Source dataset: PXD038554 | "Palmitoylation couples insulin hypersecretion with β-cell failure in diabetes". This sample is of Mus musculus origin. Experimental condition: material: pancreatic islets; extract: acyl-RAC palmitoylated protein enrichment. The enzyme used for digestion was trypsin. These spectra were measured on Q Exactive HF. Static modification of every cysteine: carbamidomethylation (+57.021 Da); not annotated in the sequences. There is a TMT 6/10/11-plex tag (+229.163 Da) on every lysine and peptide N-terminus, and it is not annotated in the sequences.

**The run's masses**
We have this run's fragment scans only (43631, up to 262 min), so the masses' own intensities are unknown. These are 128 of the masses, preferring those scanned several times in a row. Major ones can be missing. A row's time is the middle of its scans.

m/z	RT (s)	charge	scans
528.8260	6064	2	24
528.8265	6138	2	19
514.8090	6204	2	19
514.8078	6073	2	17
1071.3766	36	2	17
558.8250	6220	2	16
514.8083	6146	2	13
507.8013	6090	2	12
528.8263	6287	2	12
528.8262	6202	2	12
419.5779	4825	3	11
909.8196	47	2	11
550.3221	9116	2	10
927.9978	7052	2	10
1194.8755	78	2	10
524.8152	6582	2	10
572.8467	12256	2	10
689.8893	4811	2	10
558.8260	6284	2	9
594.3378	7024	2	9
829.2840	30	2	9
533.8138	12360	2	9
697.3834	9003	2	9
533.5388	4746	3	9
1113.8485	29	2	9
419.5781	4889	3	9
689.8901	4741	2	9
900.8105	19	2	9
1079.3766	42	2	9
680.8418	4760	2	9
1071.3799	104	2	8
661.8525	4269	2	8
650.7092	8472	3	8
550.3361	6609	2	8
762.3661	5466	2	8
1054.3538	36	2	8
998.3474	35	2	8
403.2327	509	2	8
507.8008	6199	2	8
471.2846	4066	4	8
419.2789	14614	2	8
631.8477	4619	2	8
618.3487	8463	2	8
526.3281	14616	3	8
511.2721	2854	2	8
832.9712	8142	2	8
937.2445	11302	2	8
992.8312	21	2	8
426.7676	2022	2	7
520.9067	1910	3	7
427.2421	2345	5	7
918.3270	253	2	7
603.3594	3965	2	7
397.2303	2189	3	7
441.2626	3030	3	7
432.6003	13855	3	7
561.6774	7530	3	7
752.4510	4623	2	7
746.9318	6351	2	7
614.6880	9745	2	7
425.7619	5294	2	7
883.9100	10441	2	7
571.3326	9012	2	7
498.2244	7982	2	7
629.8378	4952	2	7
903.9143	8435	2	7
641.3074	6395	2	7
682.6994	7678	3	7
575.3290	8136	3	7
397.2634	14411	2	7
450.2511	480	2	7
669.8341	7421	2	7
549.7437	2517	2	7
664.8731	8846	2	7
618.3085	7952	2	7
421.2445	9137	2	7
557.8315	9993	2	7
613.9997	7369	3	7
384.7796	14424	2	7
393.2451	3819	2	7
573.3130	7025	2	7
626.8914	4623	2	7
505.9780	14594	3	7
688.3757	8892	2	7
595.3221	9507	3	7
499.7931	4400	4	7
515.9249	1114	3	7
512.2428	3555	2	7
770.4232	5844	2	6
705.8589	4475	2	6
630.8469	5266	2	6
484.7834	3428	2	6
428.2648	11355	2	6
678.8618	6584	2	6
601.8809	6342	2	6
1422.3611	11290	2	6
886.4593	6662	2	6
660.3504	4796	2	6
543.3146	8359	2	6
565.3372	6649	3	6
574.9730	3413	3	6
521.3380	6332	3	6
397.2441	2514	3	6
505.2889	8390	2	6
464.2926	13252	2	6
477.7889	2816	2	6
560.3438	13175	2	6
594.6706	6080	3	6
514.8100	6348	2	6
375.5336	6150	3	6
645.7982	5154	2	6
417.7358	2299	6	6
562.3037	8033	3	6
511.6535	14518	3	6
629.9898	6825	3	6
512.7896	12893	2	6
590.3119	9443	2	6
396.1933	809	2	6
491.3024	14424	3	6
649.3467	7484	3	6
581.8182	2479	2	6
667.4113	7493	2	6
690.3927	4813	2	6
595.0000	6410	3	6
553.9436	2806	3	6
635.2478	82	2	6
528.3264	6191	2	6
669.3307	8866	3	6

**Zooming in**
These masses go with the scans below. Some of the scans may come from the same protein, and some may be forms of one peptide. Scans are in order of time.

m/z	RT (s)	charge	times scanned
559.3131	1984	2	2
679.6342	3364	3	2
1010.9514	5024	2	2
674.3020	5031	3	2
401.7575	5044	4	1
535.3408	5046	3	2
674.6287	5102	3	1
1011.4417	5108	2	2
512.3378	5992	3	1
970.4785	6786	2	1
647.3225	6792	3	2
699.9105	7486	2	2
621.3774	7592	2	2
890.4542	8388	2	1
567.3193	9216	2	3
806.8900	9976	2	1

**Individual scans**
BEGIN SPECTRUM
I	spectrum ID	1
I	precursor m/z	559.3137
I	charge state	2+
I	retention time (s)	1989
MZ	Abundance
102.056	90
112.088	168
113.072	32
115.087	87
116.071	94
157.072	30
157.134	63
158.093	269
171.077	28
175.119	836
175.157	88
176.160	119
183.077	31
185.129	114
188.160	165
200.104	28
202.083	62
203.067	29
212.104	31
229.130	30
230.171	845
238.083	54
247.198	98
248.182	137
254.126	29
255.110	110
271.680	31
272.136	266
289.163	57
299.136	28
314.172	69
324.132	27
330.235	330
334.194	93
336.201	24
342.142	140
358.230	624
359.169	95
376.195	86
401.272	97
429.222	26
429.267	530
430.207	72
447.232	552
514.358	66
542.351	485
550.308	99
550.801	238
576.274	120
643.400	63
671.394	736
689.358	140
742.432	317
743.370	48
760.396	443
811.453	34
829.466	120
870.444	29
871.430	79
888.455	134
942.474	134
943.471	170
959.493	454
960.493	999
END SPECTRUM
Peak assignments: 175.119 [y1 +R]; 289.163 [y2 +N]; 376.195 [y3 +S]; 447.232 [y4 +A]; 576.274 [y5 +E]; 689.358 [y6 +L]; 760.396 [y7 +A]; 358.230 [b1 +Q]; 429.267 [b2 +A]; 542.351 [b3 +L]; 671.394 [b4 +E]; 742.432 [b5 +A]; 829.466 [b6 +S]; 158.093 [y1-NH3]; 272.136 [y2-NH3]; 359.169 [y3-NH3]; 429.222 [y4-H2O]; 430.207 [y4-NH3]; 743.370 [y7-NH3]; 811.453 [b6-H2O]; 330.235 [a1]; 401.272 [a2]; 514.358 [a3]; 643.400 [a4]; 550.308 [precursor-H2O^2]; 550.801 [precursor-NH3^2]; 157.134 [internal AL-CO]; 185.129 [internal AL]; 202.083 [internal SN]; 314.172 [internal ALE]; 102.056 [imm E]; 112.088 [imm R-NH3]; 230.171 [tag ion]
Matches:
  QALEASNR	high, 99%
Source protein: Desmoplakin (Dsp, E9Q557)

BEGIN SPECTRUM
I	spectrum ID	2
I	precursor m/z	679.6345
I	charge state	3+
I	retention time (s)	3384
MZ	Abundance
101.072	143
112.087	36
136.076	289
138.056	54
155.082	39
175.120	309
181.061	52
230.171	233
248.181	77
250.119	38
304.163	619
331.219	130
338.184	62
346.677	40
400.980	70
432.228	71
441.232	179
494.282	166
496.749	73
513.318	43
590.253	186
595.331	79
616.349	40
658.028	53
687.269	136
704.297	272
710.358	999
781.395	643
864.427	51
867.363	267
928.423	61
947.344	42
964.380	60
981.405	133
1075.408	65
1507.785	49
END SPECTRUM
Peak assignments: 175.120 [y1 +R]; 304.163 [y2 +E]; 590.253 [y5 +GND]; 704.297 [y6 +N]; 867.363 [y7 +Y]; 981.405 [y8 +N]; 331.219 [b1 +T]; 494.282 [b2 +Y]; 595.331 [b3 +T]; 710.358 [b4 +D]; 781.395 [b5 +A]; 928.423 [b6 +M(+15.99)]; 687.269 [y6-NH3]; 964.380 [y8-NH3]; 864.427 [b6-CH4SO]; 101.072 [imm Q]; 112.087 [imm R-NH3]; 136.076 [imm Y]; 230.171 [tag ion]
Matches:
  TYTDAM(+15.99)QNYNGNDER	high, 99%
Source protein: Tetraspanin-7 (Tspan7, Q62283)

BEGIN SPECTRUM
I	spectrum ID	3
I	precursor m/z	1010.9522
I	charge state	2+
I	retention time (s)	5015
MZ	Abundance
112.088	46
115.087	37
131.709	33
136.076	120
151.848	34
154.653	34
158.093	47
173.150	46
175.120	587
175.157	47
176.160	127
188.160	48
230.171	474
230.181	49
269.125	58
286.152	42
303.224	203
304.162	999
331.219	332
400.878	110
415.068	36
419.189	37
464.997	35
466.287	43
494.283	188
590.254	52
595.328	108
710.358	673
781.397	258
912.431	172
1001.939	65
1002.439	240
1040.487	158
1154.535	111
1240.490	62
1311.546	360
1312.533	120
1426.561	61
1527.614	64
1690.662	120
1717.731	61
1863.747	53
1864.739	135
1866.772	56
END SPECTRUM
Compared with scan 2, the neutral mass is about 15.99 Da lighter. Recurring here: that scan's b1, b2, b3, b4, b5, y1, y2 and y5. Shifted by that mass: scan 2's b6 to 912.431.
Peak assignments: 175.120 [y1 +R]; 304.162 [y2 +E]; 419.189 [y3 +D]; 590.254 [y5 +GN]; 1240.490 [y10]; 1311.546 [y11 +A]; 1426.561 [y12 +D]; 1527.614 [y13 +T]; 1690.662 [y14 +Y]; 331.219 [b1 +T]; 494.283 [b2 +Y]; 595.328 [b3 +T]; 710.358 [b4 +D]; 781.397 [b5 +A]; 912.431 [b6 +M]; 1040.487 [b7 +Q]; 1154.535 [b8 +N]; 1717.731 [b13]; 158.093 [y1-NH3]; 286.152 [y2-H2O]; 303.224 [a1]; 466.287 [a2]; 1001.939 [precursor-H2O^2]; 1002.439 [precursor-NH3^2]; 112.088 [imm R-NH3]; 136.076 [imm Y]; 230.171 [tag ion]
Matches:
  TYTDAMQNYNGNDER	high, 99%
Source protein: Tetraspanin-7 (Tspan7, Q62283)

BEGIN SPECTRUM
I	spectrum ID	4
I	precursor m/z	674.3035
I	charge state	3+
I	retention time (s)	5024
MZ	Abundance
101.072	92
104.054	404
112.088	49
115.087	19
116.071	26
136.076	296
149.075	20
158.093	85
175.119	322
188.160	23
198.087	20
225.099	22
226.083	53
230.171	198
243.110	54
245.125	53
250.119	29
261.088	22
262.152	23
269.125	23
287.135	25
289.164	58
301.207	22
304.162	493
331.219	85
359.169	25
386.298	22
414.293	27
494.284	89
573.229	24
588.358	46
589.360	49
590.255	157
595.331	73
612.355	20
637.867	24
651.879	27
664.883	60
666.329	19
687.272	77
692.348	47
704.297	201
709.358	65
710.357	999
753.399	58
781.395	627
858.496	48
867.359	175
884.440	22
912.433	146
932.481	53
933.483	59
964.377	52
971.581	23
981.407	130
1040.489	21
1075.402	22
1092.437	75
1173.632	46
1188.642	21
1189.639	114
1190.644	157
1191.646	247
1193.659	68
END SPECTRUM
Same neutral mass as scan 3, at another charge and at about the same time. Recurring here: that scan's b3, b4, b5, b6, b7, y1, y2 and y5.
Peak assignments: 175.119 [y1 +R]; 304.162 [y2 +E]; 590.255 [y5 +GND]; 704.297 [y6 +N]; 867.359 [y7 +Y]; 981.407 [y8 +N]; 331.219 [b1 +T]; 494.284 [b2 +Y]; 595.331 [b3 +T]; 710.357 [b4 +D]; 781.395 [b5 +A]; 912.433 [b6 +M]; 1040.489 [b7 +Q]; 158.093 [y1-NH3]; 287.135 [y2-NH3]; 573.229 [y5-NH3]; 687.272 [y6-NH3]; 964.377 [y8-NH3]; 1092.437 [y9-NH3]; 692.348 [b4-H2O]; 753.399 [a5]; 884.440 [a6]; 243.110 [internal QN]; 101.072 [imm Q]; 104.054 [imm M]; 112.088 [imm R-NH3]; 136.076 [imm Y]; 230.171 [tag ion]
Matches:
  TYTDAMQNYNGNDER	high, 99%
Source protein: Tetraspanin-7 (Tspan7, Q62283)

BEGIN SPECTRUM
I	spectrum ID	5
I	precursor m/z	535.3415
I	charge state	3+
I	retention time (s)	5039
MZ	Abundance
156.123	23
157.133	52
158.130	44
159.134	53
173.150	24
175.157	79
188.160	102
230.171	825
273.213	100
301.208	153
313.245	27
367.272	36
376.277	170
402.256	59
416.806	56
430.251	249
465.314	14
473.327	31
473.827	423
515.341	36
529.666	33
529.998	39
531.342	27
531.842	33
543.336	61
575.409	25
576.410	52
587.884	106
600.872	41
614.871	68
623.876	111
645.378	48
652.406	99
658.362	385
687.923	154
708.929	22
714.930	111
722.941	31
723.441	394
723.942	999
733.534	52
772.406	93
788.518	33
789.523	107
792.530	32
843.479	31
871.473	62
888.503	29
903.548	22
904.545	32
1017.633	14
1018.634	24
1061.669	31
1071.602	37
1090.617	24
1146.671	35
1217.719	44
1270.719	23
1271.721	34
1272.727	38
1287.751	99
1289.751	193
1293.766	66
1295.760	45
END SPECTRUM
Peak assignments: 376.277 [y1 +K]; 733.534 [y2 +K]; 367.272 [y2^2]; 416.806 [y3^2 +V]; 473.827 [y4^2 +N]; 1061.669 [y5 +D]; 531.342 [y5^2]; 587.884 [y6^2 +I]; 652.406 [y7^2 +E]; 301.208 [b1 +A]; 430.251 [b2 +E]; 543.336 [b3 +I]; 658.362 [b4 +D]; 772.406 [b5 +N]; 871.473 [b6 +V]; 614.871 [b7^2 +K]; 465.314 [y4-NH3^2]; 273.213 [a1]; 402.256 [a2]; 515.341 [a3]; 843.479 [a6]; 529.666 [precursor-NH3^3]; 230.171 [tag ion]; 529.998 [precursor-NH3^3 iso1]; 531.842 [y5^2 iso1]
Matches:
  AEIDNVKK	high, 99%

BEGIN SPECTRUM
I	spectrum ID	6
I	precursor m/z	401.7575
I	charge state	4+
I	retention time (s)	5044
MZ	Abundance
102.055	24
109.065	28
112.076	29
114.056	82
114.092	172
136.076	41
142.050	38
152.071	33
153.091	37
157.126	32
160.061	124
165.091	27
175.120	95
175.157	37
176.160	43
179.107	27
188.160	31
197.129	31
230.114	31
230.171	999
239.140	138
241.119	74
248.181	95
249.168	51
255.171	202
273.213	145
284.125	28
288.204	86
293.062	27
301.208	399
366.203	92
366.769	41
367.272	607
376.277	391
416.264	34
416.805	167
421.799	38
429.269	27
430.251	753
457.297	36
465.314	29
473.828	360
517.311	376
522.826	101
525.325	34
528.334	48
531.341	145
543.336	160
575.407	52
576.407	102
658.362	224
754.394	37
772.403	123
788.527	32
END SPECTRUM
The same neutral mass as scan 5, in a different charge state and at about the same time. The peaks in common include scan 5's b3, b4, b5, y1, y2^2, y3^2, y4^2 and y5^2.
Peak assignments: 376.277 [y1 +K]; 367.272 [y2^2 +K]; 416.805 [y3^2 +V]; 473.828 [y4^2 +N]; 531.341 [y5^2 +D]; 301.208 [b1 +A]; 430.251 [b2 +E]; 543.336 [b3 +I]; 658.362 [b4 +D]; 772.403 [b5 +N]; 465.314 [y4-NH3^2]; 522.826 [y5-NH3^2]; 525.325 [b3-H2O]; 754.394 [b5-H2O]; 273.213 [a1]; 102.055 [imm E]; 230.171 [tag ion]
Matches:
  AEIDNVKK	high, 99%

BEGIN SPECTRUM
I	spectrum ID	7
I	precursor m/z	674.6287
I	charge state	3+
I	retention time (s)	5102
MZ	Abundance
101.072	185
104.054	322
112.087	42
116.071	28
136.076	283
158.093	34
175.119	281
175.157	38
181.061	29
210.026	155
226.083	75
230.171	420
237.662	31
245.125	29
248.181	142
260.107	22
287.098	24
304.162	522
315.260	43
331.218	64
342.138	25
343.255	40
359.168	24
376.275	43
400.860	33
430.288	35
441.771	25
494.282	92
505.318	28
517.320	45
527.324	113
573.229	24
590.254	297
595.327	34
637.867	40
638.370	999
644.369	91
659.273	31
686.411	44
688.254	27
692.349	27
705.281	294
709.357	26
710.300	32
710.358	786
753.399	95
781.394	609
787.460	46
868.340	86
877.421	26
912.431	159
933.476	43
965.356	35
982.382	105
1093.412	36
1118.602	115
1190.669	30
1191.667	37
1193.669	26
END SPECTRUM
Relative to scan 3, the neutral mass is about 0.97 Da heavier. Shared peaks include that scan's b2, b3, b4, b5, b6, y1, y2 and y5.
Peak assignments: 175.119 [y1 +R]; 304.162 [y2 +E]; 590.254 [y5 +GND]; 705.281 [y6 +N(+0.98)]; 868.340 [y7 +Y]; 982.382 [y8 +N]; 331.218 [b1 +T]; 494.282 [b2 +Y]; 595.327 [b3 +T]; 710.358 [b4 +D]; 781.394 [b5 +A]; 912.431 [b6 +M]; 158.093 [y1-NH3]; 573.229 [y5-NH3]; 688.254 [y6-NH3]; 965.356 [y8-NH3]; 1093.412 [y9-NH3]; 692.349 [b4-H2O]; 753.399 [a5]; 260.107 [internal MQ]; 287.098 [internal N(+0.98)GN]; 101.072 [imm Q]; 104.054 [imm M]; 112.087 [imm R-NH3]; 136.076 [imm Y]; 230.171 [tag ion]
Matches:
  TYTDAMQNYN(+0.98)GNDER	high, 99%
Source protein: Tetraspanin-7 (Tspan7, Q62283)

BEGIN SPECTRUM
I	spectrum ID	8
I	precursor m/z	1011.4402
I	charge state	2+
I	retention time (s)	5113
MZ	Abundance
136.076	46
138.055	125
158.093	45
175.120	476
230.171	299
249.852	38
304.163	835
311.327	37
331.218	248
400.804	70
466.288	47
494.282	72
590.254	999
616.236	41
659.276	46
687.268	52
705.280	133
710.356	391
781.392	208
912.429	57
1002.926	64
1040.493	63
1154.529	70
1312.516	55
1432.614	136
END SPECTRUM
The same neutral mass as scan 7, in a different charge state and at about the same time. Recurring here: scan 7's b2, b4, b5, b6, y1, y2, y5 and y6.
Peak assignments: 175.120 [y1 +R]; 304.163 [y2 +E]; 590.254 [y5 +GND]; 705.280 [y6 +N(+0.98)]; 1312.516 [y11]; 331.218 [b1 +T]; 494.282 [b2 +Y]; 710.356 [b4 +TD]; 781.392 [b5 +A]; 912.429 [b6 +M]; 1040.493 [b7 +Q]; 1154.529 [b8 +N]; 1432.614 [b10 +YN(+0.98)]; 158.093 [y1-NH3]; 687.268 [y6-H2O]; 466.288 [a2]; 1002.926 [precursor-NH3^2]; 136.076 [imm Y]; 230.171 [tag ion]
Matches:
  TYTDAMQNYN(+0.98)GNDER	high, 99%
Source protein: Tetraspanin-7 (Tspan7, Q62283)

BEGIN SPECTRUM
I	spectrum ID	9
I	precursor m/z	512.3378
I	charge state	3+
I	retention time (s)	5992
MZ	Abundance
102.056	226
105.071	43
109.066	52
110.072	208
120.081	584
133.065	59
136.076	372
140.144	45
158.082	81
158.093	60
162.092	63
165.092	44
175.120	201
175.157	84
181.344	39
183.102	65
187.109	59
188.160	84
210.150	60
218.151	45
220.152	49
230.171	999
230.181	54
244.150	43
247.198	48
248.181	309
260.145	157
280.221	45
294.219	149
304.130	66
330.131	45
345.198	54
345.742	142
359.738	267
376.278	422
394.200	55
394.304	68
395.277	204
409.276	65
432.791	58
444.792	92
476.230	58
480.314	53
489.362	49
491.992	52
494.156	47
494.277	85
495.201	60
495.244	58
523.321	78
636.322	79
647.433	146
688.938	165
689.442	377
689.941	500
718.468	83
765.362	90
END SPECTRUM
Peak assignments: 376.278 [y1 +K]; 489.362 [y2 +I]; 647.433 [y4 +AS]; 294.219 [b1^2 +K]; 718.468 [b2 +M]; 359.738 [b2^2]; 409.276 [b3^2 +V]; 444.792 [b4^2 +A]; 480.314 [b5^2 +A]; 230.171 [tag ion]
Matches:
  KMVAASIK	high, 99%

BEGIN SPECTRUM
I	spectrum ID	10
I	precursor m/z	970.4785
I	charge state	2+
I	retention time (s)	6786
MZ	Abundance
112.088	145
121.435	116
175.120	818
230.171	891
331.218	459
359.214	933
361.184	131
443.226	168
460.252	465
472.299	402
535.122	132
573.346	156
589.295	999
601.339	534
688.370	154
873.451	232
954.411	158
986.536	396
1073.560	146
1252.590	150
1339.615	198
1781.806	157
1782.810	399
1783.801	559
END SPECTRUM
Peak assignments: 175.120 [y1 +R]; 361.184 [y3 +GE]; 460.252 [y4 +V]; 589.295 [y5 +E]; 954.411 [y8 +SYD]; 1252.590 [y11 +GQI]; 1339.615 [y12 +S]; 359.214 [b1 +E]; 472.299 [b2 +L]; 601.339 [b3 +E]; 688.370 [b4 +S]; 873.451 [b6 +GQ]; 986.536 [b7 +I]; 1073.560 [b8 +S]; 443.226 [y4-NH3]; 331.218 [a1]; 573.346 [a3]; 112.088 [imm R-NH3]; 230.171 [tag ion]
Matches:
  ELESGQISYDEVGER	high, 99%
Source protein: Desmoplakin (Dsp, E9Q557)

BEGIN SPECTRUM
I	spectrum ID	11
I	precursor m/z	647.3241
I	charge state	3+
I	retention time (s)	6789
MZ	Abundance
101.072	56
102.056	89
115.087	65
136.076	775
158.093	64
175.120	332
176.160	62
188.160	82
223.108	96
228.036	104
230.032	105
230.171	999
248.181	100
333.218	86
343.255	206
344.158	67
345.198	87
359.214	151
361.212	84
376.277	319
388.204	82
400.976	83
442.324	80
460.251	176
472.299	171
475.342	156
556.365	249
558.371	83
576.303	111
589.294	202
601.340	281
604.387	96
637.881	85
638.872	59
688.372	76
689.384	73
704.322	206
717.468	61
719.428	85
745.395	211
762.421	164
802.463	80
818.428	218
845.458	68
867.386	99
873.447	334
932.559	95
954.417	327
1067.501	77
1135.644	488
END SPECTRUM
Same neutral mass as scan 10, in a different charge state and at about the same time. Shared peaks include scan 10's b2, b3, b4, b6, y1, y4, y5 and y8.
Peak assignments: 175.120 [y1 +R]; 460.251 [y4 +VGE]; 589.294 [y5 +E]; 704.322 [y6 +D]; 867.386 [y7 +Y]; 954.417 [y8 +S]; 1067.501 [y9 +I]; 359.214 [b1 +E]; 472.299 [b2 +L]; 601.340 [b3 +E]; 688.372 [b4 +S]; 745.395 [b5 +G]; 873.447 [b6 +Q]; 158.093 [y1-NH3]; 344.158 [y3-NH3]; 845.458 [a6]; 101.072 [imm Q]; 102.056 [imm E]; 136.076 [imm Y]; 230.171 [tag ion]
Matches:
  ELESGQISYDEVGER	high, 99%
Source protein: Desmoplakin (Dsp, E9Q557)

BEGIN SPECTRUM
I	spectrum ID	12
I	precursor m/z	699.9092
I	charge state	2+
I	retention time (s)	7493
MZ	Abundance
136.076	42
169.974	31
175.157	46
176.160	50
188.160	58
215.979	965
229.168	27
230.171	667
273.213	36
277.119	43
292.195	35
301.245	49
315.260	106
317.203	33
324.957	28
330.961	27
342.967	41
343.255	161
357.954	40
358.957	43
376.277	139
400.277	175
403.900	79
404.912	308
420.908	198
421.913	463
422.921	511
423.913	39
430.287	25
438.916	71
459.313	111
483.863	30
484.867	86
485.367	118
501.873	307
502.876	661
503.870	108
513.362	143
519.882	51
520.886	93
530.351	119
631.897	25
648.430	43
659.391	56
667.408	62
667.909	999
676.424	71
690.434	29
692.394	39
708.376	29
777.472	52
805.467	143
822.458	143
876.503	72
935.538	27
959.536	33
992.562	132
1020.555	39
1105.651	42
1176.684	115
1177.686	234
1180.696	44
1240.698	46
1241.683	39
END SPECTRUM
Peak assignments: 376.277 [y1 +K]; 343.255 [b1 +L]; 400.277 [b2 +G]; 513.362 [b3 +I]; 676.424 [b4 +Y]; 805.467 [b5 +E]; 876.503 [b6 +A]; 459.313 [y2-CH4SO]; 530.351 [y3-CH4SO]; 659.391 [y4-CH4SO]; 822.458 [y5-CH4SO]; 935.538 [y6-CH4SO]; 992.562 [y7-CH4SO]; 959.536 [b7-CH4SO]; 315.260 [a1]; 485.367 [a3]; 648.430 [a4]; 777.472 [a5]; 667.909 [precursor-CH4SO^2]; 136.076 [imm Y]; 230.171 [tag ion]
Matches:
  LGIYEAM(+15.99)K	fairly high, 90%
Source protein: Desmoplakin (Dsp, E9Q557)

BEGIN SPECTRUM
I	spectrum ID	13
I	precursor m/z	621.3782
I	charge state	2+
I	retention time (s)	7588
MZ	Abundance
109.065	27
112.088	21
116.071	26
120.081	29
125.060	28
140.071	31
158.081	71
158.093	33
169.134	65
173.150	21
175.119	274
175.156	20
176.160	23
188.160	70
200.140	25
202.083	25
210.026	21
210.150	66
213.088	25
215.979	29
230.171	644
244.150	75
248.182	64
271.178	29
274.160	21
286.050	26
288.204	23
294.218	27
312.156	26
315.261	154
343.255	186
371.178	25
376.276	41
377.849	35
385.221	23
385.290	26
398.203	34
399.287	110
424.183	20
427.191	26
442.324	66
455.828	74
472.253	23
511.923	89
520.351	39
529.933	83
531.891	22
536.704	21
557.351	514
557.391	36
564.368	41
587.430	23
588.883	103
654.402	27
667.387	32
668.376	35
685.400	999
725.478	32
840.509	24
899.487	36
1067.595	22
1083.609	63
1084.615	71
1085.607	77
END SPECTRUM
Peak assignments: 175.119 [y1 +R]; 288.204 [y2 +L]; 685.400 [y6]; 343.255 [b1 +I]; 442.324 [b2 +V]; 557.351 [b3 +D]; 654.402 [b4 +P]; 840.509 [b6 +VS]; 158.093 [y1-NH3]; 271.178 [y2-NH3]; 385.221 [y3-NH3]; 472.253 [y4-NH3]; 667.387 [y6-H2O]; 668.376 [y6-NH3]; 315.261 [a1]; 202.083 [internal SN]; 213.088 [internal DP]; 312.156 [internal VDP]; 398.203 [internal PVSN]; 112.088 [imm R-NH3]; 230.171 [tag ion]
Matches:
  IVDPVSNLR	high, 99%
Source protein: Desmoplakin (Dsp, E9Q557)

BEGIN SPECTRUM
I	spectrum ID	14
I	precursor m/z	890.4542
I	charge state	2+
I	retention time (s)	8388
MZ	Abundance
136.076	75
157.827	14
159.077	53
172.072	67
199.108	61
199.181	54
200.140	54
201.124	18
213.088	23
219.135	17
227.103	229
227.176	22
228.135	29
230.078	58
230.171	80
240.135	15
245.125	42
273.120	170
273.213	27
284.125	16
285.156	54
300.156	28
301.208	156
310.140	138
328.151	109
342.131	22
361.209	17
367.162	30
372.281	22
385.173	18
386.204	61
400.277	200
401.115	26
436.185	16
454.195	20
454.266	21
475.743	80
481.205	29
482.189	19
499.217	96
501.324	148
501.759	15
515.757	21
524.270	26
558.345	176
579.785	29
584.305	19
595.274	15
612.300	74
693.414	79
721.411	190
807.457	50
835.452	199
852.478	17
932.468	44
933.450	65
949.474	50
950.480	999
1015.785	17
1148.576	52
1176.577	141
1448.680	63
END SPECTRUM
Peak assignments: 219.135 [y2 +IS]; 301.208 [b1 +A]; 400.277 [b2 +V]; 501.324 [b3 +T]; 558.345 [b4 +G]; 721.411 [b5 +Y]; 835.452 [b6 +N]; 950.480 [b7 +D]; 1176.577 [b9 +PE]; 1448.680 [b12 +TGN]; 201.124 [y2-H2O]; 932.468 [b7-H2O]; 933.450 [b7-NH3]; 273.213 [a1]; 372.281 [a2]; 693.414 [a5]; 807.457 [a6]; 1148.576 [a9]; 159.077 [internal TG]; 172.072 [internal GN]; 199.108 [internal PE-CO]; 199.181 [internal II-CO]; 200.140 [internal NI-CO]; 213.088 [internal DP]; 227.103 [internal PE]; 227.176 [internal II]; 228.135 [internal NI]; 230.078 [internal ND]; 273.120 [internal TGN]; 285.156 [internal GNI]; 310.140 [internal PET-H2O]; 328.151 [internal PET]; 342.131 [internal DPE]; 385.173 [internal PETG]; 386.204 [internal TGNI]; 436.185 [internal TGYN]; 499.217 [internal PETGN]; 612.300 [internal PETGNI]; 136.076 [imm Y]; 230.171 [tag ion]
Matches:
  AVTGYNDPETGNIIS	high, 99%
Source protein: Desmoplakin (Dsp, E9Q557)

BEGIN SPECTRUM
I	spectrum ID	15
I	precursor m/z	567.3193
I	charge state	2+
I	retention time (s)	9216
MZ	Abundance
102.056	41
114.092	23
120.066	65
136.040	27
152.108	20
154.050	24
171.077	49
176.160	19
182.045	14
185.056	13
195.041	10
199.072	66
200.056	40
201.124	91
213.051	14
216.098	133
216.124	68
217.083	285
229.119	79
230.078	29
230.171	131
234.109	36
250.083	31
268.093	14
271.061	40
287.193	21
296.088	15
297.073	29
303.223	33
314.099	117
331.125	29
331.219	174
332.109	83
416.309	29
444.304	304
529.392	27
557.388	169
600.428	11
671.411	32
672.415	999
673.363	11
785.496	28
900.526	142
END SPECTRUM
Peak assignments: 120.066 [y1 +T]; 234.109 [y2 +N]; 331.219 [b1 +T]; 444.304 [b2 +L]; 557.388 [b3 +L]; 672.415 [b4 +D]; 785.496 [b5 +I]; 900.526 [b6 +D]; 102.056 [y1-H2O]; 216.098 [y2-H2O]; 217.083 [y2-NH3]; 331.125 [y3-H2O]; 332.109 [y3-NH3]; 303.223 [a1]; 416.309 [a2]; 529.392 [a3]; 201.124 [internal LD-CO]; 229.119 [internal LD]; 230.078 [internal DN]; 230.171 [tag ion]
Matches:
  TLLDIDNT	high, 99%

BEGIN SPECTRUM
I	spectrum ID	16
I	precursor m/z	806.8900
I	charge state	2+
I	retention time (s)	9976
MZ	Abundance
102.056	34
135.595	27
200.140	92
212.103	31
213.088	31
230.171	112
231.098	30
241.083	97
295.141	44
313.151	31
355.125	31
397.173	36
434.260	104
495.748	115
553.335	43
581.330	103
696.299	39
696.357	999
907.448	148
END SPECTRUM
Peak assignments: 434.260 [b2 +GF]; 581.330 [b3 +F]; 696.357 [b4 +D]; 907.448 [b6 +PN]; 102.056 [y1-H2O]; 553.335 [a3]; 212.103 [internal PN]; 213.088 [internal DP]; 231.098 [internal TE]; 295.141 [internal FF]; 313.151 [internal PNT]; 230.171 [tag ion]
Matches:
  GFFDPNTEENLT	medium, 70%
Source protein: Desmoplakin (Dsp, E9Q557) (or a close relative), if the peptide is right

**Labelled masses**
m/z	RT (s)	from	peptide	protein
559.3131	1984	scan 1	QALEASNR	Dsp
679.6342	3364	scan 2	TYTDAM(+15.99)QNYNGNDER	Tspan7
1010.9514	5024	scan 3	TYTDAMQNYNGNDER	Tspan7
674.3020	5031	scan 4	TYTDAMQNYNGNDER	Tspan7
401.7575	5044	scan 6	AEIDNVKK	-
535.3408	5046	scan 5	AEIDNVKK	-
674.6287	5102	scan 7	TYTDAMQNYN(+0.98)GNDER	Tspan7
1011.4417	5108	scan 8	TYTDAMQNYN(+0.98)GNDER	Tspan7
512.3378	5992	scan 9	KMVAASIK	-
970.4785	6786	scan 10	ELESGQISYDEVGER	Dsp
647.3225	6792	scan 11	ELESGQISYDEVGER	Dsp
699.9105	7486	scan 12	LGIYEAM(+15.99)K	Dsp
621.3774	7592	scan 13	IVDPVSNLR	Dsp
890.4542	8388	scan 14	AVTGYNDPETGNIIS	Dsp
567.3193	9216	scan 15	TLLDIDNT	-
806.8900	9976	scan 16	GFFDPNTEENLT (uncertain)	Dsp (or a close relative), if the peptide is right

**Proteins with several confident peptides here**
- Scans 1, 10, 11, 12, 13 and 14: 5 peptides of Desmoplakin (Dsp, E9Q557). These scans cover residues 1802-1809, 2247-2261, 2284-2291, 2313-2321 and 2347-2361 of its 2883 residues. Scan 16 may belong here too.